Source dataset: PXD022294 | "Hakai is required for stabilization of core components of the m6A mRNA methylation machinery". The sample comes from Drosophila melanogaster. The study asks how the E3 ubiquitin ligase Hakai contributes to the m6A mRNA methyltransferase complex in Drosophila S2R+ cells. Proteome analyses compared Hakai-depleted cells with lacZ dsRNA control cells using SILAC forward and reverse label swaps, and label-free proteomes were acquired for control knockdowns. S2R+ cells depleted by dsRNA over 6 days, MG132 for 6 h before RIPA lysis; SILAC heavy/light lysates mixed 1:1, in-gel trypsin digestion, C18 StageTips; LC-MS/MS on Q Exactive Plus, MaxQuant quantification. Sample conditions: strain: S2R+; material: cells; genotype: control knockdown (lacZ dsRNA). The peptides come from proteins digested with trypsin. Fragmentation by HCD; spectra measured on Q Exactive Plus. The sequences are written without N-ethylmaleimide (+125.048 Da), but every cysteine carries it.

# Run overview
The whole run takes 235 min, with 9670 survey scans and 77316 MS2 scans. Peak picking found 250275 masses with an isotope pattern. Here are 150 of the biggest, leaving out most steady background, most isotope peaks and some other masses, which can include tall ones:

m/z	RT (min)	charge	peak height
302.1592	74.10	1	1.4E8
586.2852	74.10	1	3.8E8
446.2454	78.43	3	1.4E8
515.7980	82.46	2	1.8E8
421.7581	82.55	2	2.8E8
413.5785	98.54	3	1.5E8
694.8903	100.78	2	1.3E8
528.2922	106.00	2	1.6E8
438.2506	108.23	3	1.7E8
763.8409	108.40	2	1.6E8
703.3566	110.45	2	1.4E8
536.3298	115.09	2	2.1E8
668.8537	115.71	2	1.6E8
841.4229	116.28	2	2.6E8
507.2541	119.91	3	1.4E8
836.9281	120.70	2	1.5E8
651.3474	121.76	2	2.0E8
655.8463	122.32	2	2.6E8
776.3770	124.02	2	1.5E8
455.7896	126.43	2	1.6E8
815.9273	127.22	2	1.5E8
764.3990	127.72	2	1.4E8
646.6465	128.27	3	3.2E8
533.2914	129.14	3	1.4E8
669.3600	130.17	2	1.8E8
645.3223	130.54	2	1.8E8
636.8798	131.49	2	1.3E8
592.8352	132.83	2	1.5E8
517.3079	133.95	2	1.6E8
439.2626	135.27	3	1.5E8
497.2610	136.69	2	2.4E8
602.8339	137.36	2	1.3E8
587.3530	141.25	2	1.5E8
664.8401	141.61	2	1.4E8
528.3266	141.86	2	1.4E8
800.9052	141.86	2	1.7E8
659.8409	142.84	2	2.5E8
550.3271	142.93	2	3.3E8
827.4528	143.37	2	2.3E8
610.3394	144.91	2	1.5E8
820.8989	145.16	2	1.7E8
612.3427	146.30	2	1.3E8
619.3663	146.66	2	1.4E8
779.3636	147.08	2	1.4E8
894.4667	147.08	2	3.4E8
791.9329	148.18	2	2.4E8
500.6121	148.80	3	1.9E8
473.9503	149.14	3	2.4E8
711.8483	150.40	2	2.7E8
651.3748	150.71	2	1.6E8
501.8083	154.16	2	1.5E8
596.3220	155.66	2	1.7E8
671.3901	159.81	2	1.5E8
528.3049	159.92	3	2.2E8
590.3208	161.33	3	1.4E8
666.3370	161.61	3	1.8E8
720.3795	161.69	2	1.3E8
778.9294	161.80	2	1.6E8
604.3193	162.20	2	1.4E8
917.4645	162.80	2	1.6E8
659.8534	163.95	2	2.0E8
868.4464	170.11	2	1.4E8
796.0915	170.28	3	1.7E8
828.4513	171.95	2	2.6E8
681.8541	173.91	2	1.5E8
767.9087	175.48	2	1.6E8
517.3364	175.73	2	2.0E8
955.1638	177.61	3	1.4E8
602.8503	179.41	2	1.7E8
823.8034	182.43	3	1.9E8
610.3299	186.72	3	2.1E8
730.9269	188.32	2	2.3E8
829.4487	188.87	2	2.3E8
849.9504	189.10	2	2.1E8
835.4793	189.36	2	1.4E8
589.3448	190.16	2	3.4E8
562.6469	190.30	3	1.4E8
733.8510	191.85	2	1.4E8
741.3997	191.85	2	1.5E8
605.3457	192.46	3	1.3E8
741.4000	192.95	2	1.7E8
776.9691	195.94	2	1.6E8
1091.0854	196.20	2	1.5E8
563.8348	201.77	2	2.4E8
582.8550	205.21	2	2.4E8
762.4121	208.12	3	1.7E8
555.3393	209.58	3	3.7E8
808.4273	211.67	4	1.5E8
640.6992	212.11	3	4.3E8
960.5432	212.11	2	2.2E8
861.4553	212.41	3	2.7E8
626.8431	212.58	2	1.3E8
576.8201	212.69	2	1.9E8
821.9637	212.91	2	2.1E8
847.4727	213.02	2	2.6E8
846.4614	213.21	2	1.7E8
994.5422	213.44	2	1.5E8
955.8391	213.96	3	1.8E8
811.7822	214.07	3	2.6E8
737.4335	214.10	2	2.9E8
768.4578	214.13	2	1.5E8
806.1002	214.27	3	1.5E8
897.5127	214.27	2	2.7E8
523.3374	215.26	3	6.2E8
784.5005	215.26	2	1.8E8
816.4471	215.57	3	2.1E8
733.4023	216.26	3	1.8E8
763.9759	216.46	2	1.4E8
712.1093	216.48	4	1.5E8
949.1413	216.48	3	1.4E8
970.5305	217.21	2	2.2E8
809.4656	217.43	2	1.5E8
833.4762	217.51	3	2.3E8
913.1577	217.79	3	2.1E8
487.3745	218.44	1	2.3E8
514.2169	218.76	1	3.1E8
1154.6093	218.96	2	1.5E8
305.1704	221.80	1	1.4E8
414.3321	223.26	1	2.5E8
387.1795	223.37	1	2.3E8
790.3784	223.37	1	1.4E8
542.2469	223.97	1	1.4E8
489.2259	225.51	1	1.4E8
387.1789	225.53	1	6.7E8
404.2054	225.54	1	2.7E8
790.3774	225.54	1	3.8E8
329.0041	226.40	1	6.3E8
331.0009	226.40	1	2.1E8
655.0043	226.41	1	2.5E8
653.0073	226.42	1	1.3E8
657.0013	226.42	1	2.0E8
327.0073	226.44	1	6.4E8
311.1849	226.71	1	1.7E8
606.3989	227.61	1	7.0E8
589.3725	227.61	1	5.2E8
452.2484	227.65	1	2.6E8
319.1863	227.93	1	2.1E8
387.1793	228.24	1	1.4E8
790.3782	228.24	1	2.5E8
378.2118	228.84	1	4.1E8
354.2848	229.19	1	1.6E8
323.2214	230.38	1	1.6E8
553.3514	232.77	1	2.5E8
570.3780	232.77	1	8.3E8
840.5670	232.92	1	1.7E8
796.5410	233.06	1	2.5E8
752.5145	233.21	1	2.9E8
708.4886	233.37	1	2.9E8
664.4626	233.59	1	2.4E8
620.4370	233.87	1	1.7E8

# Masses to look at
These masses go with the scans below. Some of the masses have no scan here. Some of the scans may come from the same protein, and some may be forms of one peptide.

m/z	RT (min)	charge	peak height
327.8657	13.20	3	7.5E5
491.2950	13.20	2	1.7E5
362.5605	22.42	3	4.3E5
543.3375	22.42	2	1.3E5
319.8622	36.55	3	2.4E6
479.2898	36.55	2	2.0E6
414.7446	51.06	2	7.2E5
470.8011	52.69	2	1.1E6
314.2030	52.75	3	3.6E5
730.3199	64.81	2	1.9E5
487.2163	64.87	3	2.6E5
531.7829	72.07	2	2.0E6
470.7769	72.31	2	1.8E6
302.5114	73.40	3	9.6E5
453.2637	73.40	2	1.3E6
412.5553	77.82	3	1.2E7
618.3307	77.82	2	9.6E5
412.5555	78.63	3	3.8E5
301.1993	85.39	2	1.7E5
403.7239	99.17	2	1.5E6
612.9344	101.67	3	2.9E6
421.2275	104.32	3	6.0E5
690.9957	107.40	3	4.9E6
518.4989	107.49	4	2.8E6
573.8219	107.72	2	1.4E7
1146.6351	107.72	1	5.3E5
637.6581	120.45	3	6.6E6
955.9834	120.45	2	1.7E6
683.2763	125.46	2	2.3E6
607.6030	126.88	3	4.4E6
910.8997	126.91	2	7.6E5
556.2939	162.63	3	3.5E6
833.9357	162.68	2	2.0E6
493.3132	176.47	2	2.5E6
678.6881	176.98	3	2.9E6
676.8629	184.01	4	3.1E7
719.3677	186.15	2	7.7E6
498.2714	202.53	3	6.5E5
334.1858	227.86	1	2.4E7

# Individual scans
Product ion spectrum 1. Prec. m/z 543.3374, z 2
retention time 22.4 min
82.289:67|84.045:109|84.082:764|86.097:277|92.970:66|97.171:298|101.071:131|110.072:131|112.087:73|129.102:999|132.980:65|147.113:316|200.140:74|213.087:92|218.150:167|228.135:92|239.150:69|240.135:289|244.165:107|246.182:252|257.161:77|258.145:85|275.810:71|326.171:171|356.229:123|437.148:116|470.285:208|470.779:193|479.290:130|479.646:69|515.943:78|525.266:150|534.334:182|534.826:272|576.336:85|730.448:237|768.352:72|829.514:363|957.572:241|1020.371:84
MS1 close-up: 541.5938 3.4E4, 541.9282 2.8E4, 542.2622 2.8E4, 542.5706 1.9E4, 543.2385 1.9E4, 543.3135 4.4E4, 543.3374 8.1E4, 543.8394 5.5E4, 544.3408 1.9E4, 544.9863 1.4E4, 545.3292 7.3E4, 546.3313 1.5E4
Fragment matches: 147.113 (y1 +K), 246.182 (y2 +V), 730.448 (y7), 829.514 (y8 +V), 957.572 (y9 +Q), 479.290 (y9 2+), 257.161 (b2 +KQ), 356.229 (b3 +V), 470.285 (b9 2+), 129.102 (y1-H2O), 470.779 (y9-NH3 2+), 239.150 (b2-H2O), 240.135 (b2-NH3), 534.334 (p-H2O 2+), 534.826 (p-NH3 2+), 200.140 (int QV-CO), 228.135 (int QV), 84.045 (imm E-H2O), 84.082 (imm K-NH3), 86.097 (imm L/I), 101.071 (imm Q)
Peptide matches: {"KQVGGKLEVK": "secure, 99%"}
From: Coiled-coil and C2 domain-containing protein 1-like (l(2)gd1, Q9VKJ9)

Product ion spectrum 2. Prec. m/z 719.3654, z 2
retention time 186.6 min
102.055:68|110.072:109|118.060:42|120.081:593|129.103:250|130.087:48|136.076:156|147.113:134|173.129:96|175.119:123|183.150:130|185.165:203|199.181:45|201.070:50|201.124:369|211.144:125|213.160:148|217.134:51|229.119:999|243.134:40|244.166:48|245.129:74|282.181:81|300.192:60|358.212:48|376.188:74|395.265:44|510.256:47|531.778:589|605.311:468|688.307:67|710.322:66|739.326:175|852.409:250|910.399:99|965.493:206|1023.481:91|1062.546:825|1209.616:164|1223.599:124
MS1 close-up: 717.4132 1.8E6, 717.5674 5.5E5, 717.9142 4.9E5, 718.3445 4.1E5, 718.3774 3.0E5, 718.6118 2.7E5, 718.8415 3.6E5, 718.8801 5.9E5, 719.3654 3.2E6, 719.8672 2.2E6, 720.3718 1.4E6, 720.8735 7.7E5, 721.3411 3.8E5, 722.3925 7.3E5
Fragment matches: 147.113 (y1 +K), 510.256 (y4 +ESF), 739.326 (y6 +ND), 852.409 (y7 +L), 965.493 (y8 +L), 1062.546 (y9 +P), 531.778 (y9 2+), 1209.616 (y10 +F), 605.311 (y10 2+), 229.119 (b2 +VE), 376.188 (b3 +F), 129.103 (y1-H2O), 130.087 (y1-NH3), 201.124 (a2), 183.150 (int PL-CO), 211.144 (int PL), 217.134 (int FP-CO), 245.129 (int FP), 358.212 (int FPL), 102.055 (imm E), 120.081 (imm F)
Peptide matches: {"VEFPLLNDESFK": "secure, 99%"}
From: Coiled-coil and C2 domain-containing protein 1-like (l(2)gd1, Q9VKJ9)

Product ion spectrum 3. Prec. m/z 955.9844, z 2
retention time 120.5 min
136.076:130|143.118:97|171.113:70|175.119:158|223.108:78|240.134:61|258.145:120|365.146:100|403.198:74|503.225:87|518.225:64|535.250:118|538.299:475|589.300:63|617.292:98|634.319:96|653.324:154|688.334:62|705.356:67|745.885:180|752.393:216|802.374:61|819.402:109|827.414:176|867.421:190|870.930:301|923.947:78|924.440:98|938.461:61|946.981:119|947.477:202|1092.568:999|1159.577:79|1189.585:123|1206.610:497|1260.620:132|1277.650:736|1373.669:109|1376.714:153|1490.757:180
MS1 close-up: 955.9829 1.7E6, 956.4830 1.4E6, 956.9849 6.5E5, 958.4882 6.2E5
Fragment matches: 175.119 (y1 +R), 538.299 (y4 +TYV), 653.324 (y5 +D), 752.393 (y6 +V), 867.421 (y7 +D), 1092.568 (y9 +PK), 1206.610 (y10 +N), 1277.650 (y11 +A), 1376.714 (y12 +V), 1490.757 (y13 +N), 745.885 (y13 2+), 827.414 (y14 2+ +Y), 870.930 (y15 2+ +S), 171.113 (b2 +GI), 258.145 (b3 +S), 535.250 (b5 +YN), 634.319 (b6 +V), 705.356 (b7 +A), 819.402 (b8 +N), 1159.577 (b11 +PKD), 1373.669 (b13 +VD), 1189.585 (y10-NH3), 1260.620 (y11-NH3), 240.134 (b3-H2O), 403.198 (b4-H2O), 518.225 (b5-NH3), 617.292 (b6-NH3), 688.334 (b7-NH3), 802.374 (b8-NH3), 143.118 (a2), 946.981 (p-H2O 2+), 947.477 (p-NH3 2+), 365.146 (int SYN), 136.076 (imm Y)
Peptide matches: {"GISYNVANPKDVDTYVR": "secure, 99%"}
From: Coiled-coil and C2 domain-containing protein 1-like (l(2)gd1, Q9VKJ9)

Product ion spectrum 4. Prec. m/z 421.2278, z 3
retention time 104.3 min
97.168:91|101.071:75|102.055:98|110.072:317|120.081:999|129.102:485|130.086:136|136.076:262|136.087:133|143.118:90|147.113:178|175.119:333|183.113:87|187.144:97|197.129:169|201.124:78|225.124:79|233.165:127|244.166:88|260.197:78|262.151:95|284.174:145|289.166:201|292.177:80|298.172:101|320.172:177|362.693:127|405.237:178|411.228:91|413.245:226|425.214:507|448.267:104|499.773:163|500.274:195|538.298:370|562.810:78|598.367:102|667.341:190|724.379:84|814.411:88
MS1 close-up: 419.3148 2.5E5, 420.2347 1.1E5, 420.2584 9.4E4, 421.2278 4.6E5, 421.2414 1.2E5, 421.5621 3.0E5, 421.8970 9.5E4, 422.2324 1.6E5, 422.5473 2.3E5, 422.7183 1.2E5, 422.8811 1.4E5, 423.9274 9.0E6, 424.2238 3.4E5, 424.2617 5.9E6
Fragment matches: 175.119 (y1 +R), 262.151 (y2 +S), 425.214 (y3 +Y), 538.298 (y4 +I), 667.341 (y5 +E), 814.411 (y6 +F), 320.172 (b3 +(+26)-HGV), 448.267 (b4 +K), 298.172 (b5 2+ +F), 724.379 (b6 +E), 362.693 (b6 2+), 289.166 (b5-H2O 2+), 136.087 (a1), 292.177 (a3), 102.055 (imm E), 110.072 (imm H), 120.081 (imm F), 136.076 (imm Y)
Peptide matches: {"(+26)-HGVKFEIYSR": "uncertain, 60%"}
From: Coiled-coil and C2 domain-containing protein 1-like (l(2)gd1, Q9VKJ9), if the peptide is right

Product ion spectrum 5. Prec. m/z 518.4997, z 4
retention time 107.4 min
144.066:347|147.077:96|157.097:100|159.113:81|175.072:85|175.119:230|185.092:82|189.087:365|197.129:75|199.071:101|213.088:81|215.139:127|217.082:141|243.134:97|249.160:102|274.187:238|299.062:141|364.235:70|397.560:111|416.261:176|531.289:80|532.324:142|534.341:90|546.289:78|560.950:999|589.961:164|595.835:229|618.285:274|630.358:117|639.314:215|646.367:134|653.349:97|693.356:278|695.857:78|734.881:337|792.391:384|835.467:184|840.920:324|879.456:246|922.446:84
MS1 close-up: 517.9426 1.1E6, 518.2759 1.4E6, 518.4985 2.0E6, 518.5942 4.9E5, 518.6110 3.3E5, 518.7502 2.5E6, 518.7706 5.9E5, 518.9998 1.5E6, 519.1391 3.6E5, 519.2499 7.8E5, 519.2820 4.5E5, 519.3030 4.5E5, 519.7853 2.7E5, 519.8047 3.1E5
Fragment matches: 175.119 (y1 +R), 416.261 (y3 +IQ), 531.289 (y4 +D), 630.358 (y5 +V), 595.835 (y9 2+), 397.560 (y9 3+), 653.349 (y10 2+ +D), 734.881 (y11 2+ +Y), 792.391 (y12 2+ +D), 840.920 (y13 2+ +P), 560.950 (y13 3+), 589.961 (y14 3+ +S), 217.082 (b2 +DT), 199.071 (b2-H2O), 189.087 (a2), 147.077 (int SS-CO), 157.097 (int SP-CO), 175.072 (int SS), 185.092 (int SP), 213.088 (int PD)
Peptide matches: {"DTSSPDYDERFKVDIQR": "secure, 99%"}
From: Coiled-coil and C2 domain-containing protein 1-like (l(2)gd1, Q9VKJ9)
Probably mixed in: LLHVAVSDVNDDVR [z=3] - 274.187 (y2), 364.235 (b3), 534.341 (b5), 618.285 (y5), 835.467 (b8)

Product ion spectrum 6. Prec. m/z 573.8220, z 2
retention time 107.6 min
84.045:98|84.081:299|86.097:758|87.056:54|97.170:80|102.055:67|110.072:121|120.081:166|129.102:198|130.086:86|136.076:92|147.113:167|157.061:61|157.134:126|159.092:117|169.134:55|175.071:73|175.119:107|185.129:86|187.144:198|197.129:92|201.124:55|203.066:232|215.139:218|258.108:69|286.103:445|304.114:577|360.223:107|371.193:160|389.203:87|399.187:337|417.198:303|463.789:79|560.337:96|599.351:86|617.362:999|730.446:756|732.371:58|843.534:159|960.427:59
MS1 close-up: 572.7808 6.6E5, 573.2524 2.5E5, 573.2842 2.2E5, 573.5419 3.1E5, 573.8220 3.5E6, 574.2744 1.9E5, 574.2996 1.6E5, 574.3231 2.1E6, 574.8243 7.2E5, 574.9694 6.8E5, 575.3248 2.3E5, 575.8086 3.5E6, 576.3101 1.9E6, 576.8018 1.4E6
Fragment matches: 147.113 (y1 +K), 360.223 (y3 +NV), 560.337 (y5 +TV), 617.362 (y6 +G), 730.446 (y7 +I), 843.534 (y8 +L), 203.066 (b2 +SD), 304.114 (b3 +T), 417.198 (b4 +L), 129.102 (y1-H2O), 130.086 (y1-NH3), 599.351 (y6-H2O), 463.789 (y9-H2O 2+), 286.103 (b3-H2O), 399.187 (b4-H2O), 175.071 (a2), 389.203 (a4), 187.144 (int TL-CO), 197.129 (int TL-H2O), 201.124 (int TV), 215.139 (int TL), 84.081 (imm K-NH3), 86.097 (imm L/I), 87.056 (imm N)
Peptide matches: {"SDTLIGTVNVK": "secure, 99%"}
From: Coiled-coil and C2 domain-containing protein 1-like (l(2)gd1, Q9VKJ9)

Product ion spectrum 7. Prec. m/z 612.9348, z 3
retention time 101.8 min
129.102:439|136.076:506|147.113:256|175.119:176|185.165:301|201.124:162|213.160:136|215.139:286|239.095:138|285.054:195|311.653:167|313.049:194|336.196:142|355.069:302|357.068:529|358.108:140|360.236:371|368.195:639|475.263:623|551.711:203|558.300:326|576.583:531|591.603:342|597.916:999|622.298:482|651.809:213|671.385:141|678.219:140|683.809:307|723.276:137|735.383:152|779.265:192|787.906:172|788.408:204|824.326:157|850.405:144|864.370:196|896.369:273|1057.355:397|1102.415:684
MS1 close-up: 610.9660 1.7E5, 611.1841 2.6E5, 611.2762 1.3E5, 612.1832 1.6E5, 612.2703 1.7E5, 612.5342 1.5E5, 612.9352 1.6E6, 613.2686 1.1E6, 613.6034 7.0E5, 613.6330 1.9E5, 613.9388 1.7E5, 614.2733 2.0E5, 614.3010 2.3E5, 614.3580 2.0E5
Fragment matches: 147.113 (y1 +K), 360.236 (y3 +GR), 475.263 (y4 +D), 622.298 (y5 +M(ox)), 311.653 (y5 2+), 735.383 (y6 +L), 368.195 (y6 2+), 850.405 (y7 +D), 683.809 (y11 2+), 358.108 (b2 +CE), 723.276 (b5 +IHD), 824.326 (b6 +T), 1102.415 (b8 +YD), 551.711 (b8 2+), 129.102 (y1-H2O), 558.300 (y5-CH4SO), 671.385 (y6-CH4SO), 336.196 (y6-CH4SO 2+), 651.809 (y11-CH4SO 2+), 591.603 (p-CH4SO 3+), 136.076 (imm Y)
Peptide matches: {"CEIHDTYDLM(ox)DGRK": "secure, 99%"}
From: Coiled-coil and C2 domain-containing protein 1-like (l(2)gd1, Q9VKJ9)

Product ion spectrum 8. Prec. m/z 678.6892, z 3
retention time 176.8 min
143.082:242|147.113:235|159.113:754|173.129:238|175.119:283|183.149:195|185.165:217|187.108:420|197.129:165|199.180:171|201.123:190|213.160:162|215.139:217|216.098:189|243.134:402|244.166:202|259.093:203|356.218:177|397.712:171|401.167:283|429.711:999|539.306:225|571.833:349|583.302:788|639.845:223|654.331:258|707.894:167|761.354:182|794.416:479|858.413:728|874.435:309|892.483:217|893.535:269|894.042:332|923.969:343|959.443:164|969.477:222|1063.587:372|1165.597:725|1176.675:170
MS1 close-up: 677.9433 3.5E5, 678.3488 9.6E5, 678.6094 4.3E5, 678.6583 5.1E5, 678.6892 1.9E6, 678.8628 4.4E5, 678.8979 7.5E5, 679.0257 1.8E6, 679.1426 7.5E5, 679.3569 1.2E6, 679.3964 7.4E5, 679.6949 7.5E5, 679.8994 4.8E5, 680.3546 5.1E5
Fragment matches: 175.119 (y1 +R), 539.306 (y5), 654.331 (y6 +D), 969.477 (y9 +DTV), 1165.597 (y11 +PV), 583.302 (y11 2+), 639.845 (y12 2+ +L), 143.082 (b2 +AA), 401.167 (b4 +EE), 356.218 (int EII)
Peptide matches: {"AAEEIIELPVDTVDGVAHR": "probable, 90%"}
From: Piezo-type mechanosensitive ion channel component (Piezo, M9MSG8)

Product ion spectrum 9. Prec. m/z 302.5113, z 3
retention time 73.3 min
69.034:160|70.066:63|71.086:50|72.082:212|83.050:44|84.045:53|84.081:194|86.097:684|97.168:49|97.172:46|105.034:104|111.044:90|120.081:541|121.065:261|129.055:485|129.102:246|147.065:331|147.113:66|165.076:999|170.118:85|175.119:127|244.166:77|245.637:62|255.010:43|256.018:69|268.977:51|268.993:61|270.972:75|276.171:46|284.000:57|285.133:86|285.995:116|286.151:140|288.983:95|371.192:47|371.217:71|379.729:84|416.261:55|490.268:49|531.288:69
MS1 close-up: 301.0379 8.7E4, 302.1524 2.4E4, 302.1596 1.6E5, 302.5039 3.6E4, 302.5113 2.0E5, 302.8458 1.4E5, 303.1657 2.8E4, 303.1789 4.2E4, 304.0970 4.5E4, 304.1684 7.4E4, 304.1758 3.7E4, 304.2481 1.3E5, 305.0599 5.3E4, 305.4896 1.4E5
Compared with scan 5, the neutral mass is about 1165.46 Da lighter. Recurring here: that scan's y1, y3 and y4.
Fragment matches: 175.119 (y1 +R), 416.261 (y3 +IQ), 531.288 (y4 +D), 379.729 (y6 2+ +KV), 276.171 (b2 +FK), 490.268 (b4 +VD), 245.637 (b4 2+), 286.151 (y2-NH3), 371.217 (y6-NH3 2+), 72.082 (imm V), 84.045 (imm Q-NH3), 84.081 (imm K-NH3), 86.097 (imm L/I), 120.081 (imm F)
Peptide matches: {"FKVDIQR": "secure, 99%"}
From: Coiled-coil and C2 domain-containing protein 1-like (l(2)gd1, Q9VKJ9)

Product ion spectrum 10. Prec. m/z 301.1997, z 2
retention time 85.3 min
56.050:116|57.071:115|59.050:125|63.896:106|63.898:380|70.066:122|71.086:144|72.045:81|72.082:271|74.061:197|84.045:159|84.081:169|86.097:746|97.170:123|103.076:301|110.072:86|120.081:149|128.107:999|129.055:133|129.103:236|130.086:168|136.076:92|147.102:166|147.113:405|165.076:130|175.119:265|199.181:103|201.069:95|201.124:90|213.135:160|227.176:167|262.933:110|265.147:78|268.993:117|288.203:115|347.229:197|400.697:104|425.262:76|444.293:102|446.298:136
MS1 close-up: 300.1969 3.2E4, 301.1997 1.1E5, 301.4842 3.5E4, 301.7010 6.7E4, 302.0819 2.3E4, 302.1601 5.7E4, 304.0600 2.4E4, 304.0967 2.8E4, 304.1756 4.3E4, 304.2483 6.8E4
Fragment matches: none made
Peptide matches: not identified

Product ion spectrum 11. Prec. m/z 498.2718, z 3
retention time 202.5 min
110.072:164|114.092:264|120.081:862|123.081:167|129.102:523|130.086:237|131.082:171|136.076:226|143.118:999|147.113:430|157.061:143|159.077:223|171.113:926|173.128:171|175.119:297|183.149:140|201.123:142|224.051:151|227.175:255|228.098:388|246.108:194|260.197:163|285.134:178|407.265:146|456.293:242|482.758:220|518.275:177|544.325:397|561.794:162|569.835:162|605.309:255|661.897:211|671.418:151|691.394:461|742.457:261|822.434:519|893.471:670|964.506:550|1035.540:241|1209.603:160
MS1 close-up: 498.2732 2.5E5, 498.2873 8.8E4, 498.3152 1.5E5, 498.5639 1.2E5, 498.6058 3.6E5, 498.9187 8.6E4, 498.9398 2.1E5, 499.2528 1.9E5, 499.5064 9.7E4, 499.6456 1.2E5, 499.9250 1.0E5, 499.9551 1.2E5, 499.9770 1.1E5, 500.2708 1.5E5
Fragment matches: 147.113 (y1 +K), 260.197 (y2 +L), 407.265 (y3 +F), 544.325 (y4 +H), 691.394 (y5 +F), 822.434 (y6 +M), 893.471 (y7 +A), 964.506 (y8 +A), 482.758 (y8 2+), 1035.540 (y9 +A), 518.275 (y9 2+), 561.794 (y10 2+ +S), 1209.603 (y11 +S), 605.309 (y11 2+), 171.113 (b2 +LG), 129.102 (y1-H2O), 130.086 (y1-NH3), 143.118 (a2), 131.082 (int SA-CO), 159.077 (int SA), 173.128 (int LS-CO), 201.123 (int LS), 228.098 (int SSA-H2O), 246.108 (int SSA), 285.134 (int FH), 110.072 (imm H), 120.081 (imm F)
Peptide matches: {"LGLSSAAAMFHFLK": "secure, 99%"}
From: Piezo-type mechanosensitive ion channel component (Piezo, M9MSG8)

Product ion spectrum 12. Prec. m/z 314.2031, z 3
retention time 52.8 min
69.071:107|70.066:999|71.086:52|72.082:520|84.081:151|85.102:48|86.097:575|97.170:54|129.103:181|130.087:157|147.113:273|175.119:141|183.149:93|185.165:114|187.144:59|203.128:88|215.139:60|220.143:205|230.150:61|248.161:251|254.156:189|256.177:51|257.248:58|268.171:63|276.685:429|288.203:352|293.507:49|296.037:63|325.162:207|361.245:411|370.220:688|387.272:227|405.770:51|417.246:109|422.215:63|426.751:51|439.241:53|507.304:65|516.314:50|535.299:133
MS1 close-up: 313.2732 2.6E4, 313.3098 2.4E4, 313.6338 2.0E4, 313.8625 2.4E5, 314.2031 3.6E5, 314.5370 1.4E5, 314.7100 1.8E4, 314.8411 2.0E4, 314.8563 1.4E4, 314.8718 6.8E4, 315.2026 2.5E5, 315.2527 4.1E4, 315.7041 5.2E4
Fragment matches: 147.113 (y1 +K), 248.161 (y2 +T), 361.245 (y3 +L), 256.177 (b2 +VR), 370.220 (b3 +N), 129.103 (y1-H2O), 130.087 (y1-NH3), 230.150 (y2-H2O), 187.144 (int LT-CO), 215.139 (int LT), 70.066 (imm P), 72.082 (imm V), 84.081 (imm K-NH3), 86.097 (imm L/I)
Peptide matches: {"VRNPILTK": "secure, 99%"}
From: Coiled-coil and C2 domain-containing protein 1-like (l(2)gd1, Q9VKJ9)

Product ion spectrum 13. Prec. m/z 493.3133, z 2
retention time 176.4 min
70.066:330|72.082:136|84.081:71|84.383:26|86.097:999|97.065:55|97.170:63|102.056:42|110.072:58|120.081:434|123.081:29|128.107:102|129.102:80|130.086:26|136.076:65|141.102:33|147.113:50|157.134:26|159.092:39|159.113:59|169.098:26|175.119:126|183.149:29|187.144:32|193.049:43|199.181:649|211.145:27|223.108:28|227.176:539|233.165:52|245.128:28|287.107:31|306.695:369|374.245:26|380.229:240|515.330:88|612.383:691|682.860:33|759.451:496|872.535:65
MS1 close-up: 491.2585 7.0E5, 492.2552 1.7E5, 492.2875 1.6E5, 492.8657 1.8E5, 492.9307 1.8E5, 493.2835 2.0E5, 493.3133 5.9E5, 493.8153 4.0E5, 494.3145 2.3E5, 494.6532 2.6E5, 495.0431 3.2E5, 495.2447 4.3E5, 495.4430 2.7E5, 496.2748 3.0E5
Fragment matches: 175.119 (y1 +R), 515.330 (y4 +NII), 612.383 (y5 +P), 306.695 (y5 2+), 759.451 (y6 +F), 380.229 (y6 2+), 872.535 (y7 +L), 227.176 (b2 +LL), 374.245 (b3 +F), 199.181 (a2), 245.128 (int FP), 70.066 (imm P), 86.097 (imm L/I), 120.081 (imm F)
Peptide matches: {"LLFPNIIR": "secure, 98%"}
From: Piezo-type mechanosensitive ion channel component (Piezo, M9MSG8)

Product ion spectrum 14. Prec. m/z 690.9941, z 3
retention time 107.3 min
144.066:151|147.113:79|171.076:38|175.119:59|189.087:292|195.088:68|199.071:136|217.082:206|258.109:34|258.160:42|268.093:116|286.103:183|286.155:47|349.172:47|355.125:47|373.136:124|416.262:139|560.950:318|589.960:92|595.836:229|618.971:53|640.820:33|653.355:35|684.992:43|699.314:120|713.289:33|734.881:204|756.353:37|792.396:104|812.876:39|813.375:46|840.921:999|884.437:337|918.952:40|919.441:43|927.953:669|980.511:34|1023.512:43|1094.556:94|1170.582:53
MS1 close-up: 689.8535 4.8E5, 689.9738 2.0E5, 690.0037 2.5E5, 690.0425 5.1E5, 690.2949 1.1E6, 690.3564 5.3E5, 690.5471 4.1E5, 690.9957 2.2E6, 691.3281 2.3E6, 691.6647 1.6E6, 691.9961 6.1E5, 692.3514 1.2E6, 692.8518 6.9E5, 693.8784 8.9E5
Same neutral mass as scan 5, in a different charge state and at about the same time. Recurring here: that scan's y1, y3, y9 2+, y10 2+, y11 2+, y12 2+, y13 2+ and y14 3+.
Fragment matches: 175.119 (y1 +R), 416.262 (y3 +IQ), 595.836 (y9 2+), 653.355 (y10 2+ +D), 734.881 (y11 2+ +Y), 792.396 (y12 2+ +D), 840.921 (y13 2+ +P), 884.437 (y14 2+ +S), 589.960 (y14 3+), 927.953 (y15 2+ +S), 618.971 (y15 3+), 217.082 (b2 +DT), 286.155 (y2-NH3), 918.952 (y15-H2O 2+), 919.441 (y15-NH3 2+), 199.071 (b2-H2O), 286.103 (b3-H2O), 373.136 (b4-H2O), 189.087 (a2), 684.992 (p-H2O 3+)
Peptide matches: {"DTSSPDYDERFKVDIQR": "secure, 99%"}
From: Coiled-coil and C2 domain-containing protein 1-like (l(2)gd1, Q9VKJ9)

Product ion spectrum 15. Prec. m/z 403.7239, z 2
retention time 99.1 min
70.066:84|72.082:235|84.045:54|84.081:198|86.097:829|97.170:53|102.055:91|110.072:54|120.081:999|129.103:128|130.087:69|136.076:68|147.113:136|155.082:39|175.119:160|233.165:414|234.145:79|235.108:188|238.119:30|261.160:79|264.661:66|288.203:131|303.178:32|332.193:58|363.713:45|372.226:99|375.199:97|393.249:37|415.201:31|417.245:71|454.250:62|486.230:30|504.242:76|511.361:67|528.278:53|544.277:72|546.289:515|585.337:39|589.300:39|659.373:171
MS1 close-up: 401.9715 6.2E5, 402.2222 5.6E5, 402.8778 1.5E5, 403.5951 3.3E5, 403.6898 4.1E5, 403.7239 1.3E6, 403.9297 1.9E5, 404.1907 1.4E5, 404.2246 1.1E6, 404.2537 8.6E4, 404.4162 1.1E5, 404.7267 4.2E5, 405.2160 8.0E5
Fragment matches: 147.113 (y1 +K), 261.160 (b2 +IF), 417.245 (b4 +GV), 546.289 (b5 +E), 129.103 (y1-H2O), 130.087 (y1-NH3), 528.278 (b5-H2O), 233.165 (a2), 72.082 (imm V), 84.045 (imm E-H2O), 84.081 (imm K-NH3), 86.097 (imm L/I), 102.055 (imm E), 120.081 (imm F)
Peptide matches: {"IFGVENK": "favoured, 80%"}
From: Piezo-type mechanosensitive ion channel component (Piezo, M9MSG8), if the peptide is right

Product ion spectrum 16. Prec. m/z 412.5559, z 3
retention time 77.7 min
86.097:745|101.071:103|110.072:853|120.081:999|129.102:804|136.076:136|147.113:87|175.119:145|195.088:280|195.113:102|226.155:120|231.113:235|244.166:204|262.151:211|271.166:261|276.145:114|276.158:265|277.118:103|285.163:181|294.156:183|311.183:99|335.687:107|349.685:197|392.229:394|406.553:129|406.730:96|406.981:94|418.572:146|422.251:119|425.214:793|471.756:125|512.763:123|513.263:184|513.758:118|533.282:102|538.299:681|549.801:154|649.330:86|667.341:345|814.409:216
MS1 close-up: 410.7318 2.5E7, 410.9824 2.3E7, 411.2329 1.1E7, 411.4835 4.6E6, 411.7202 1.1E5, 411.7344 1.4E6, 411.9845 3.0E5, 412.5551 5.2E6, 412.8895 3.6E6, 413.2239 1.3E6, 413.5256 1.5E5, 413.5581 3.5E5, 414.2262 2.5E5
Fragment matches: 175.119 (y1 +R), 262.151 (y2 +S), 425.214 (y3 +Y), 538.299 (y4 +I), 667.341 (y5 +E), 814.409 (y6 +F), 471.756 (y7 2+ +K), 549.801 (y9 2+ +GV), 195.088 (b2 +HG), 294.156 (b3 +V), 422.251 (b4 +K), 285.163 (b5 2+ +F), 349.685 (b6 2+ +E), 649.330 (y5-H2O), 276.145 (b3-H2O), 276.158 (b5-H2O 2+), 406.553 (p-H2O 3+), 277.118 (int FE), 86.097 (imm L/I), 110.072 (imm H), 120.081 (imm F), 136.076 (imm Y)
Peptide matches: {"HGVKFEIYSR": "secure, 99%"}
From: Coiled-coil and C2 domain-containing protein 1-like (l(2)gd1, Q9VKJ9)

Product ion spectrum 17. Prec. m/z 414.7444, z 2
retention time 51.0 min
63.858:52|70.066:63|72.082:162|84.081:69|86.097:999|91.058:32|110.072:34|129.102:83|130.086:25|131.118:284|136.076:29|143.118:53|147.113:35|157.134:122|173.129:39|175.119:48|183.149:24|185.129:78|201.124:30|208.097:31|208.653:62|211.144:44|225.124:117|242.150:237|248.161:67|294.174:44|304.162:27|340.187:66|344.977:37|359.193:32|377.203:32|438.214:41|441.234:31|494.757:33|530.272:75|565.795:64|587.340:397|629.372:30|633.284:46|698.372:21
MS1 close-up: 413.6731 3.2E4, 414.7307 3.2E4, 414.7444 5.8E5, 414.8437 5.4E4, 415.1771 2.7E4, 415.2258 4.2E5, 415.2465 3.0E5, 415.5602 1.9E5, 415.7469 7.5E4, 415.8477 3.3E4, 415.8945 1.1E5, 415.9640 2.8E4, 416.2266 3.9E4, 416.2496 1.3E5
Fragment matches: 147.113 (y1 +K), 248.161 (y2 +T), 377.203 (y3 +E), 587.340 (y5 +PL), 294.174 (y5 2+), 242.150 (b2 +LQ), 129.102 (y1-H2O), 130.086 (y1-NH3), 359.193 (y3-H2O), 698.372 (y6-NH3), 225.124 (b2-NH3), 183.149 (int PL-CO), 211.144 (int PL), 340.187 (int PLE), 441.234 (int PLET), 70.066 (imm P), 84.081 (imm K-NH3), 86.097 (imm L/I)
Peptide matches: {"LQPLETK": "favoured, 70%"}
From: Coiled-coil and C2 domain-containing protein 1-like (l(2)gd1, Q9VKJ9), if the peptide is right

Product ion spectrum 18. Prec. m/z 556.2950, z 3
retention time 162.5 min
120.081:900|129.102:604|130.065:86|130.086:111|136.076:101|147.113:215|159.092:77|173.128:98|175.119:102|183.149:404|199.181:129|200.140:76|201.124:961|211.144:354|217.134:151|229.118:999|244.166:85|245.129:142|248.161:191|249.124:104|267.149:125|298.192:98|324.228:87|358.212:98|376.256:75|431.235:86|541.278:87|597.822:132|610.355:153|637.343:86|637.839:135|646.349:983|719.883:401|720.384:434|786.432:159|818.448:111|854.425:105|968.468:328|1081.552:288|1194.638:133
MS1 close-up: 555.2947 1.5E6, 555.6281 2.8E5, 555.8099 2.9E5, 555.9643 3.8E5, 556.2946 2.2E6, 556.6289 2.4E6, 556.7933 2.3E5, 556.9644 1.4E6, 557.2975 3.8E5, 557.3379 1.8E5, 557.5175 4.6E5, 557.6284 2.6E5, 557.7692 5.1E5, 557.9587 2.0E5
Compared with scan 2, the neutral mass is about 229.15 Da heavier. The peaks in common include that scan's b2 and y1. Shifted by that mass, divided by the ion's charge: scan 2's y6 to 968.468 (y8 here), y7 to 1081.552 (y9 here), y8 to 1194.638 (y10 here), y9 2+ to 646.349 (y11 2+ here), y10 2+ to 719.883 (y12 2+ here).
Fragment matches: 147.113 (y1 +K), 248.161 (y2 +T), 376.256 (y3 +K), 610.355 (y5 +SF), 854.425 (y7 +DE), 968.468 (y8 +N), 1081.552 (y9 +L), 541.278 (y9 2+), 1194.638 (y10 +L), 597.822 (y10 2+), 646.349 (y11 2+ +P), 431.235 (y11 3+), 719.883 (y12 2+ +F), 229.118 (b2 +VE), 129.102 (y1-H2O), 130.086 (y1-NH3), 637.343 (y11-H2O 2+), 637.839 (y11-NH3 2+), 201.124 (a2), 183.149 (int PL-CO), 211.144 (int PL), 217.134 (int FP-CO), 245.129 (int FP), 324.228 (int PLL), 358.212 (int FPL), 120.081 (imm F), 720.384 (y12 2+ 13C)
Peptide matches: {"VEFPLLNDESFKTK": "secure, 99%"}
From: Coiled-coil and C2 domain-containing protein 1-like (l(2)gd1, Q9VKJ9)

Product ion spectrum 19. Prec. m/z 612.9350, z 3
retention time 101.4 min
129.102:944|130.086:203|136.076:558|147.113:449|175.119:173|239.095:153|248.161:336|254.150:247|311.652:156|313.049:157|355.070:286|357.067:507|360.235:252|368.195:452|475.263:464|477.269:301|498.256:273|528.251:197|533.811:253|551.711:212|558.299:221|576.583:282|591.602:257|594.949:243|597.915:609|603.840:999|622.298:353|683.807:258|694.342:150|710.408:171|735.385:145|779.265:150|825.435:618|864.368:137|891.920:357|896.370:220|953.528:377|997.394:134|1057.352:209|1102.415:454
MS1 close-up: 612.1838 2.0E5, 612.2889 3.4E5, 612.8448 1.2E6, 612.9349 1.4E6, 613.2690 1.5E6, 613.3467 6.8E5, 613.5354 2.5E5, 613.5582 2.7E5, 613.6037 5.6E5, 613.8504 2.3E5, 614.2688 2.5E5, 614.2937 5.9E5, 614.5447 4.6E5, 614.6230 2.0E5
The same precursor as scan 7 and at about the same time. The peaks in common include scan 7's y1, y3, y4, y5, y5 2+, y6, y6 2+ and y11 2+.
Fragment matches: 147.113 (y1 +K), 360.235 (y3 +GR), 475.263 (y4 +D), 622.298 (y5 +M(ox)), 311.652 (y5 2+), 735.385 (y6 +L), 368.195 (y6 2+), 683.807 (y11 2+), 1102.415 (b8), 551.711 (b8 2+), 129.102 (y1-H2O), 130.086 (y1-NH3), 558.299 (y5-CH4SO), 591.602 (p-CH4SO 3+), 136.076 (imm Y)
Peptide matches: {"CEIHDTYDLM(ox)DGRK": "probable, 90%"}
From: Coiled-coil and C2 domain-containing protein 1-like (l(2)gd1, Q9VKJ9)
Probably mixed in: GTIKDLVSYTK [z=2] - 248.161 (y2), 498.256 (y4), 710.408 (y6), 825.435 (y7), 953.528 (y8)

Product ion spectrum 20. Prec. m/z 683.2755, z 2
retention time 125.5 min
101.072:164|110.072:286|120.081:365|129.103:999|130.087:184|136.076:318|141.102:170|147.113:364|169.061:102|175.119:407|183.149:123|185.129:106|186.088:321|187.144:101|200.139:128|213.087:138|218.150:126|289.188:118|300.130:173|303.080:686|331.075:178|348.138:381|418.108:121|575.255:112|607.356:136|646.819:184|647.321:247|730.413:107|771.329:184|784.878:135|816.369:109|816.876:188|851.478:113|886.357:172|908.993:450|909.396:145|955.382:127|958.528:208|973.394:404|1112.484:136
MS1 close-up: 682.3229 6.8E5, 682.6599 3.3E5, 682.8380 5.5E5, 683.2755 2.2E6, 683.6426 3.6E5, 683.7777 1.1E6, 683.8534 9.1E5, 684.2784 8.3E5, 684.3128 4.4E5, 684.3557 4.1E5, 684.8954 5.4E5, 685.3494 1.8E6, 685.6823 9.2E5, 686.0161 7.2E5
Fragment matches: none made
Peptide matches: unknown

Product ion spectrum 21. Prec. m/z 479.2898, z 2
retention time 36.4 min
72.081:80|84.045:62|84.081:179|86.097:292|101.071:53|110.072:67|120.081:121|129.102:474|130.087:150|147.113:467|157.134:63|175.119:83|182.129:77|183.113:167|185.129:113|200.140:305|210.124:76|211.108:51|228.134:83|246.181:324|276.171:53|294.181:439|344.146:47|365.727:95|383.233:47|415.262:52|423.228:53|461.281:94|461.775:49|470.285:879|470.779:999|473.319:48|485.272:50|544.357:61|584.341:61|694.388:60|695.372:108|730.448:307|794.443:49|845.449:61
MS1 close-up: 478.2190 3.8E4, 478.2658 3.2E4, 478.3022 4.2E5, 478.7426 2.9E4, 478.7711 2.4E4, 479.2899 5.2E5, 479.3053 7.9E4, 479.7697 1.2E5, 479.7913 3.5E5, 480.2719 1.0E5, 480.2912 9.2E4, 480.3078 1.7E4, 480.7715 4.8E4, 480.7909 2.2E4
Compared with scan 1, this peptide measures about 128.10 Da lighter. The peaks in common include scan 1's y1, y2 and y7. Moved by the same mass: scan 1's b3 to 228.134 (b2 here).
Fragment matches: 147.113 (y1 +K), 246.181 (y2 +V), 730.448 (y7), 365.727 (y7 2+), 415.262 (y8 2+ +V), 228.134 (b2 +QV), 129.102 (y1-H2O), 130.087 (y1-NH3), 210.124 (b2-H2O), 211.108 (b2-NH3), 694.388 (b7-H2O), 695.372 (b7-NH3), 794.443 (b8-NH3), 101.071 (a1), 200.140 (a2), 470.285 (p-H2O 2+), 470.779 (p-NH3 2+), 72.081 (imm V), 84.045 (imm E-H2O), 84.081 (imm K-NH3), 86.097 (imm L/I)
Peptide matches: {"QVGGKLEVK": "secure, 98%"}
From: Coiled-coil and C2 domain-containing protein 1-like (l(2)gd1, Q9VKJ9)

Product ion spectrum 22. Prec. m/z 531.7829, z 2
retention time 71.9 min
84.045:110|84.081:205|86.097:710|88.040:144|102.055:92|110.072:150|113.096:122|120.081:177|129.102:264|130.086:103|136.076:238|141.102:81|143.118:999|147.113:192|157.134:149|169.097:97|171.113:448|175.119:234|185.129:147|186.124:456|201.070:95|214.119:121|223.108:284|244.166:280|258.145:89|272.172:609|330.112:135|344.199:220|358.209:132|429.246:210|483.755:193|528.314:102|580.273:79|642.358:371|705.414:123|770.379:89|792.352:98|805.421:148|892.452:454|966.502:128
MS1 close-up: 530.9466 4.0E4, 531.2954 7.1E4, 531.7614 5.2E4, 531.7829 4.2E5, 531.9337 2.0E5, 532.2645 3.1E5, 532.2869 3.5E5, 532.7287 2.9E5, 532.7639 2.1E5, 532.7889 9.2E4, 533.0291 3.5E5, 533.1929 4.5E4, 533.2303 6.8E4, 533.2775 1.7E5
Compared with scan 3, the neutral mass is about 848.40 Da lighter. Shared peaks include scan 3's b2 and b3. Shifted by that mass: scan 3's y9 to 244.166 (y2 here), y10 to 358.209 (y3 here), y11 to 429.246 (y4 here), y12 to 528.314 (y5 here), y13 to 642.358 (y6 here).
Fragment matches: 147.113 (y1 +K), 244.166 (y2 +P), 358.209 (y3 +N), 429.246 (y4 +A), 528.314 (y5 +V), 642.358 (y6 +N), 805.421 (y7 +Y), 892.452 (y8 +S), 171.113 (b2 +GI), 258.145 (b3 +S), 129.102 (y1-H2O), 130.086 (y1-NH3), 143.118 (a2), 186.124 (int NV-CO), 214.119 (int NV), 84.081 (imm K-NH3), 86.097 (imm L/I), 136.076 (imm Y)
Peptide matches: {"GISYNVANPK": "secure, 99%"}
From: Coiled-coil and C2 domain-containing protein 1-like (l(2)gd1, Q9VKJ9)

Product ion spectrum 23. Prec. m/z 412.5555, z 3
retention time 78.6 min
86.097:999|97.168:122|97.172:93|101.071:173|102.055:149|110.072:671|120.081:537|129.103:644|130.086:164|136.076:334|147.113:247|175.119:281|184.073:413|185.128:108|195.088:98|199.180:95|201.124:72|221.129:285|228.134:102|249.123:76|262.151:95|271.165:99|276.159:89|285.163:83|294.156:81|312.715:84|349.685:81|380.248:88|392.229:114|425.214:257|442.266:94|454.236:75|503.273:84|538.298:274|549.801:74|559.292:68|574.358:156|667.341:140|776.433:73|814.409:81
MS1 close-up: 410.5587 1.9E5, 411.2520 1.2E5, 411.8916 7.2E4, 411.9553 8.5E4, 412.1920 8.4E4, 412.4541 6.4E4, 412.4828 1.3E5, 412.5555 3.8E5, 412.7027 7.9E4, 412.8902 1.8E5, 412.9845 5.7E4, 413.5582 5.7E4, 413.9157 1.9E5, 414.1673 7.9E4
The same precursor as scan 16. Recurring here: that scan's b6 2+, y1, y2, y3, y4, y5, y6 and y9 2+.
Fragment matches: 175.119 (y1 +R), 262.151 (y2 +S), 425.214 (y3 +Y), 538.298 (y4 +I), 667.341 (y5 +E), 814.409 (y6 +F), 549.801 (y9 2+ +GVK), 195.088 (b2 +HG), 294.156 (b3 +V), 285.163 (b5 2+ +KF), 349.685 (b6 2+ +E), 276.159 (b5-H2O 2+), 86.097 (imm L/I), 102.055 (imm E), 110.072 (imm H), 120.081 (imm F), 136.076 (imm Y)
Peptide matches: {"HGVKFEIYSR": "secure, 99%"}
From: Coiled-coil and C2 domain-containing protein 1-like (l(2)gd1, Q9VKJ9)

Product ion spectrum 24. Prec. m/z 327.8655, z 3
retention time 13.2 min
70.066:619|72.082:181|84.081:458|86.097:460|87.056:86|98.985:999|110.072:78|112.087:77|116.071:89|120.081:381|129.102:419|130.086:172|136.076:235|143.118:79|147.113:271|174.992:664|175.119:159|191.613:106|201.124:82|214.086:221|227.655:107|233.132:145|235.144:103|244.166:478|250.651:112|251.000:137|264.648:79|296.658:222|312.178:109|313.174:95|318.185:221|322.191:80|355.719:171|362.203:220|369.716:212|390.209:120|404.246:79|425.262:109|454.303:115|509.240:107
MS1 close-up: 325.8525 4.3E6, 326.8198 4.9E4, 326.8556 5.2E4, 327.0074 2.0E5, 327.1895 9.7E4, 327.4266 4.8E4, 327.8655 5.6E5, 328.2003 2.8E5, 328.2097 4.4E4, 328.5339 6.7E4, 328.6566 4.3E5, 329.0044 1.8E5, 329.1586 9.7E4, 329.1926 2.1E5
Fragment matches: 147.113 (y1 +K), 244.166 (y2 +P), 454.303 (y4 +PL), 227.655 (y4 2+), 233.132 (y6 3+ +NE), 264.648 (b4 2+), 313.174 (b5 2+ +P), 369.716 (b6 2+ +L), 129.102 (y1-H2O), 130.086 (y1-NH3), 191.613 (b3-NH3 2+), 322.191 (p-NH3 3+), 70.066 (imm P), 84.081 (imm K-NH3), 86.097 (imm L/I), 87.056 (imm N), 112.087 (imm R-NH3)
Peptide matches: {"RKNEPLPK": "secure, 99%"}
From: Coiled-coil and C2 domain-containing protein 1-like (l(2)gd1, Q9VKJ9)

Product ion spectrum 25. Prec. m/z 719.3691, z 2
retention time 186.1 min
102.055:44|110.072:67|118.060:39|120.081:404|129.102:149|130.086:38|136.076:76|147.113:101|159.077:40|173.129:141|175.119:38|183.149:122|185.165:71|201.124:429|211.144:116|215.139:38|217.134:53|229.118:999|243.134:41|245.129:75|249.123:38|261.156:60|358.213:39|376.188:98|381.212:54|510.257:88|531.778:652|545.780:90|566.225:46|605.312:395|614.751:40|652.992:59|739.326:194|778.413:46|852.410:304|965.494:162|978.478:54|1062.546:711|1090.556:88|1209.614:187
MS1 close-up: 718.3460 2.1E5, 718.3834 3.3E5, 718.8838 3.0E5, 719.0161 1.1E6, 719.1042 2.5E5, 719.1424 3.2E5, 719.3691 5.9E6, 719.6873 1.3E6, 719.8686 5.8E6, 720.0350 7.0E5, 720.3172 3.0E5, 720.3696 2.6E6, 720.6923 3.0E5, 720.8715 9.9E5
Same precursor as scan 2 and at about the same time. Recurring here: scan 2's y4, y6, y7, y8, y9, y9 2+, y10 and y10 2+.
Fragment matches: 147.113 (y1 +K), 381.212 (y3 +SF), 510.257 (y4 +E), 739.326 (y6 +ND), 852.410 (y7 +L), 965.494 (y8 +L), 1062.546 (y9 +P), 531.778 (y9 2+), 1209.614 (y10 +F), 605.312 (y10 2+), 229.118 (b2 +VE), 376.188 (b3 +F), 129.102 (y1-H2O), 130.086 (y1-NH3), 201.124 (a2), 183.149 (int PL-CO), 211.144 (int PL), 217.134 (int FP-CO), 245.129 (int FP), 358.213 (int FPL), 102.055 (imm E), 120.081 (imm F)
Peptide matches: {"VEFPLLNDESFK": "secure, 99%"}
From: Coiled-coil and C2 domain-containing protein 1-like (l(2)gd1, Q9VKJ9)

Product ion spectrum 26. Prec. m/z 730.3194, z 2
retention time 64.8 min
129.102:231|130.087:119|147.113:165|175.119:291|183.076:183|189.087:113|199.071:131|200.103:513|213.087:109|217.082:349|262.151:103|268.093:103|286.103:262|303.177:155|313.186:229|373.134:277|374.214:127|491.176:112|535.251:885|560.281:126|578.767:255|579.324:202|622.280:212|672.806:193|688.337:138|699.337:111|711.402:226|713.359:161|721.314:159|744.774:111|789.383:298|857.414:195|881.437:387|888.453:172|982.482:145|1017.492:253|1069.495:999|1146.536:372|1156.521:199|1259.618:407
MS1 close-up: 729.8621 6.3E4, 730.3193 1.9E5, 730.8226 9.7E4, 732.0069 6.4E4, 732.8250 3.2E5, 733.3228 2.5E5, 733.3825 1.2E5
Relative to scan 14, this peptide measures about 611.34 Da lighter. Shared peaks include that scan's b2. Shifted by that mass, divided by the ion's charge: that scan's y13 2+ to 535.251 (y8 2+ here), y14 2+ to 578.767 (y9 2+ here), y15 2+ to 622.280 (y10 2+ here).
Fragment matches: 147.113 (y1 +K), 579.324 (y4 +ERF), 857.414 (y6 +YD), 1069.495 (y8 +PD), 535.251 (y8 2+), 1156.521 (y9 +S), 578.767 (y9 2+), 622.280 (y10 2+ +S), 672.806 (y11 2+ +T), 217.082 (b2 +DT), 129.102 (y1-H2O), 130.087 (y1-NH3), 199.071 (b2-H2O), 286.103 (b3-H2O), 373.134 (b4-H2O), 189.087 (a2), 721.314 (p-H2O 2+), 213.087 (int PD), 491.176 (int PDYD)
Peptide matches: {"DTSSPDYDERFK": "secure, 99%"}
From: Coiled-coil and C2 domain-containing protein 1-like (l(2)gd1, Q9VKJ9)

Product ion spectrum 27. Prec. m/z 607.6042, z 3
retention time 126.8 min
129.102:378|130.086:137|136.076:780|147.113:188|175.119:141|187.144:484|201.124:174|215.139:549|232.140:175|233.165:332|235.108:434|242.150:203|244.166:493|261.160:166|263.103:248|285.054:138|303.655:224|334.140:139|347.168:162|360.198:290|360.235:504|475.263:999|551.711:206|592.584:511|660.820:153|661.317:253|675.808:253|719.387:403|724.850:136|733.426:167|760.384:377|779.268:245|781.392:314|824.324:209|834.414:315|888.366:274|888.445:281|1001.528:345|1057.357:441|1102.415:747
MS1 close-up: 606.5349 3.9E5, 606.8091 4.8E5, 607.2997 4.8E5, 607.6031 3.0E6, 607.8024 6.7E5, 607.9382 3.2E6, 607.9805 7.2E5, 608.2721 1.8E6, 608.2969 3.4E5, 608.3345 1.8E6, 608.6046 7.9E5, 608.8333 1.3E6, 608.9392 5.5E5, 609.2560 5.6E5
Against scan 7, this peptide measures about 15.99 Da lighter. Recurring here: scan 7's b6, b8, b8 2+, y1, y3 and y4. Shifted by that mass, divided by the ion's charge: scan 7's y5 2+ to 303.655, y6 to 719.387, y6 2+ to 360.198, y7 to 834.414, y11 2+ to 675.808.
Fragment matches: 147.113 (y1 +K), 360.235 (y3 +GR), 475.263 (y4 +D), 303.655 (y5 2+ +M), 719.387 (y6 +L), 360.198 (y6 2+), 834.414 (y7 +D), 675.808 (y11 2+), 824.324 (b6), 1102.415 (b8 +YD), 551.711 (b8 2+), 129.102 (y1-H2O), 130.086 (y1-NH3), 136.076 (imm Y)
Peptide matches: {"CEIHDTYDLMDGRK": "secure, 99%"}
From: Coiled-coil and C2 domain-containing protein 1-like (l(2)gd1, Q9VKJ9)
Probably mixed in: TLLQVEDIER [z=2] - 175.119 (y1), 215.139 (b2), 661.317 (y5), 760.384 (y6), 888.445 (y7), 1001.528 (y8)

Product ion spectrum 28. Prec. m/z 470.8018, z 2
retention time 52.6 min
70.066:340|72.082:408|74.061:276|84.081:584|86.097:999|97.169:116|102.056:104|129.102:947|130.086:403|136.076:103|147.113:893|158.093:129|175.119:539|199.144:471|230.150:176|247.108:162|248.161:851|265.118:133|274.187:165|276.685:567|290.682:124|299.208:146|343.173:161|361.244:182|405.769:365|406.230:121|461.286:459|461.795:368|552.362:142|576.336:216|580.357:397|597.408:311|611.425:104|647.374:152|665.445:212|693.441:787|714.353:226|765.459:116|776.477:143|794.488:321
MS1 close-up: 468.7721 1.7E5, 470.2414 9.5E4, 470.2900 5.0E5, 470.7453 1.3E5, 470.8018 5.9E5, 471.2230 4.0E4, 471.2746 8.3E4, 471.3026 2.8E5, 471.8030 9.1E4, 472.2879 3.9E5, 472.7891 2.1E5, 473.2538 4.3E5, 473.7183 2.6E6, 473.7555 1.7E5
The same neutral mass as scan 12, in a different charge state and at about the same time. The peaks in common include that scan's y1, y2 and y3.
Fragment matches: 147.113 (y1 +K), 248.161 (y2 +T), 361.244 (y3 +L), 580.357 (b5), 290.682 (b5 2+), 693.441 (b6 +L), 794.488 (b7 +T), 129.102 (y1-H2O), 130.086 (y1-NH3), 230.150 (y2-H2O), 776.477 (b7-H2O), 552.362 (a5), 665.445 (a6), 461.795 (p-H2O 2+), 70.066 (imm P), 72.082 (imm V), 74.061 (imm T), 84.081 (imm K-NH3), 86.097 (imm L/I)
Peptide matches: {"VRNPILTK": "probable, 90%"}
From: Coiled-coil and C2 domain-containing protein 1-like (l(2)gd1, Q9VKJ9)

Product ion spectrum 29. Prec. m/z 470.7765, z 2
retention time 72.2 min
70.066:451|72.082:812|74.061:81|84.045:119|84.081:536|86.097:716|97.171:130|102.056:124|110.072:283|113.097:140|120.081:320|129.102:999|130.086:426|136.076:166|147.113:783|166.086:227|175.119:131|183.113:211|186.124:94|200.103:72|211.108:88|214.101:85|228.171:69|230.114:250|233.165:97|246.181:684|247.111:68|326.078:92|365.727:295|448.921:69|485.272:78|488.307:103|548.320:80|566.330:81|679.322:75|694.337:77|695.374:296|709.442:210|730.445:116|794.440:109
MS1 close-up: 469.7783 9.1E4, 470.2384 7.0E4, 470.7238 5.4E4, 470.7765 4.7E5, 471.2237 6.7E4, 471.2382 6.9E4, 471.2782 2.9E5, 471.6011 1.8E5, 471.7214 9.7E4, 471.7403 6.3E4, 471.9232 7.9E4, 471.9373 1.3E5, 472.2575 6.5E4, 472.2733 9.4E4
Against scan 21, the neutral mass is about 17.03 Da lighter. The peaks in common include scan 21's y1, y2, y7 and y7 2+. Moved by the same mass: scan 21's b2 to 211.108.
Fragment matches: 147.113 (y1 +K), 246.181 (y2 +V), 488.307 (y4 +LE), 730.445 (y7 +GGK), 365.727 (y7 2+), 211.108 (b2 +(pyro)-QV), 566.330 (b6), 695.374 (b7 +E), 794.440 (b8 +V), 129.102 (y1-H2O), 130.086 (y1-NH3), 228.171 (y2-H2O), 548.320 (b6-H2O), 84.045 (a1), 183.113 (a2), 186.124 (int GK), 72.082 (imm V), 84.081 (imm K-NH3), 86.097 (imm L/I), 102.056 (imm E)
Peptide matches: {"(pyro)-QVGGKLEVK": "secure, 99%"}
From: Coiled-coil and C2 domain-containing protein 1-like (l(2)gd1, Q9VKJ9)

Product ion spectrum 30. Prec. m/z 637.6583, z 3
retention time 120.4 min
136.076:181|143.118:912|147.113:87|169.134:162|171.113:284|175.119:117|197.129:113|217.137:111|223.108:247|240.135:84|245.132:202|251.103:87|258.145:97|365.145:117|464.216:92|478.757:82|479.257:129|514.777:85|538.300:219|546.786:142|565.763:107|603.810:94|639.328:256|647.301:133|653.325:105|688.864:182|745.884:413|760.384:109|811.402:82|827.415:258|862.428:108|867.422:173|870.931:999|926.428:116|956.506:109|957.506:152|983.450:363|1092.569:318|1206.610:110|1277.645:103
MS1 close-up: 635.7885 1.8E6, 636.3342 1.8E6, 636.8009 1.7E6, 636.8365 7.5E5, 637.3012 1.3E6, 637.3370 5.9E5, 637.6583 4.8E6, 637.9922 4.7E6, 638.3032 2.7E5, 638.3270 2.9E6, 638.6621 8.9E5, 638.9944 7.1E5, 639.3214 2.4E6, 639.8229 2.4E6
Same neutral mass as scan 3, at another charge and at about the same time. Recurring here: that scan's y5, y7, y9, y10, y11, y13 2+, y14 2+ and y15 2+.
Fragment matches: 175.119 (y1 +R), 538.300 (y4 +TYV), 653.325 (y5 +D), 867.422 (y7 +DV), 1092.569 (y9 +PK), 546.786 (y9 2+), 1206.610 (y10 +N), 603.810 (y10 2+), 1277.645 (y11 +A), 639.328 (y11 2+), 688.864 (y12 2+ +V), 745.884 (y13 2+ +N), 827.415 (y14 2+ +Y), 870.931 (y15 2+ +S), 171.113 (b2 +GI), 258.145 (b3 +S), 240.135 (b3-H2O), 143.118 (a2), 223.108 (int SY-CO), 251.103 (int SY), 365.145 (int SYN), 464.216 (int SYNV), 136.076 (imm Y)
Peptide matches: {"GISYNVANPKDVDTYVR": "secure, 99%"}
From: Coiled-coil and C2 domain-containing protein 1-like (l(2)gd1, Q9VKJ9)

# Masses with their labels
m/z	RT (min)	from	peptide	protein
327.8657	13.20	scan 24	RKNEPLPK	l(2)gd1
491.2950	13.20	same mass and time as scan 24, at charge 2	RKNEPLPK	l(2)gd1
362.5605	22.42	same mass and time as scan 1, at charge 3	KQVGGKLEVK	l(2)gd1
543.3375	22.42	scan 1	KQVGGKLEVK	l(2)gd1
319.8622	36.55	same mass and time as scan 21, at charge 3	QVGGKLEVK	l(2)gd1
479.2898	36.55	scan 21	QVGGKLEVK	l(2)gd1
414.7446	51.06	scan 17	LQPLETK (uncertain)	l(2)gd1, if the peptide is right
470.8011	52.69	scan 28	VRNPILTK	l(2)gd1
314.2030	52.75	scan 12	VRNPILTK	l(2)gd1
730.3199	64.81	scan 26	DTSSPDYDERFK	l(2)gd1
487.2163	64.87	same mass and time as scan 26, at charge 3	DTSSPDYDERFK	l(2)gd1
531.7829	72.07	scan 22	GISYNVANPK	l(2)gd1
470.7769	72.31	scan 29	(pyro)-QVGGKLEVK	l(2)gd1
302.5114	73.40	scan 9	FKVDIQR	l(2)gd1
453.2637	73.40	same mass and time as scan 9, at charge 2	FKVDIQR	l(2)gd1
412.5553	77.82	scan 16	HGVKFEIYSR	l(2)gd1
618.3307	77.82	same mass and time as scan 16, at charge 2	HGVKFEIYSR	l(2)gd1
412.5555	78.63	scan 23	HGVKFEIYSR	l(2)gd1
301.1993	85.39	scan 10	unlabelled	-
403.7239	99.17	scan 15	IFGVENK (uncertain)	Piezo, if the peptide is right
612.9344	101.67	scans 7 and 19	CEIHDTYDLM(ox)DGRK	l(2)gd1
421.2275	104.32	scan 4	(+26)-HGVKFEIYSR (uncertain)	l(2)gd1, if the peptide is right
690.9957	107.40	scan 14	DTSSPDYDERFKVDIQR	l(2)gd1
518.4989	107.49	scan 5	DTSSPDYDERFKVDIQR	l(2)gd1
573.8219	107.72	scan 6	SDTLIGTVNVK	l(2)gd1
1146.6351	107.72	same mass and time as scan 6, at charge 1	SDTLIGTVNVK	l(2)gd1
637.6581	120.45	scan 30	GISYNVANPKDVDTYVR	l(2)gd1
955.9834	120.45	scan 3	GISYNVANPKDVDTYVR	l(2)gd1
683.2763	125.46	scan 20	unlabelled	-
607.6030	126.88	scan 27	CEIHDTYDLMDGRK	l(2)gd1
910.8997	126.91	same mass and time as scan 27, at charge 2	CEIHDTYDLMDGRK	l(2)gd1
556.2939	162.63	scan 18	VEFPLLNDESFKTK	l(2)gd1
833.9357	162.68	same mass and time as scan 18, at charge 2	VEFPLLNDESFKTK	l(2)gd1
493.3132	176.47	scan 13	LLFPNIIR	Piezo
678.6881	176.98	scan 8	AAEEIIELPVDTVDGVAHR	Piezo
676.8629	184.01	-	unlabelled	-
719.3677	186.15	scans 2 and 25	VEFPLLNDESFK	l(2)gd1
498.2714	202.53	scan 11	LGLSSAAAMFHFLK	Piezo
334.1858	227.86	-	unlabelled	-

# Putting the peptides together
- Scans 1, 2, 3, 5, 6, 7, 9, 12, 14, 16, 18, 19, 21, 22, 23, 24, 25, 26, 27, 28, 29 and 30: 14 peptides of Coiled-coil and C2 domain-containing protein 1-like (l(2)gd1, Q9VKJ9). These scans cover residues 637-644, 673-703, 709-725, 737-746, 752-762, 770-792 and 795-802 of its 816 residues. Scans 4 and 17 may belong here too.
- Scans 8, 11 and 13: 3 peptides of Piezo-type mechanosensitive ion channel component (Piezo, M9MSG8). These scans cover residues 951-958, 1575-1588 and 1664-1682 of its 2551 residues. Scan 15 may belong here too.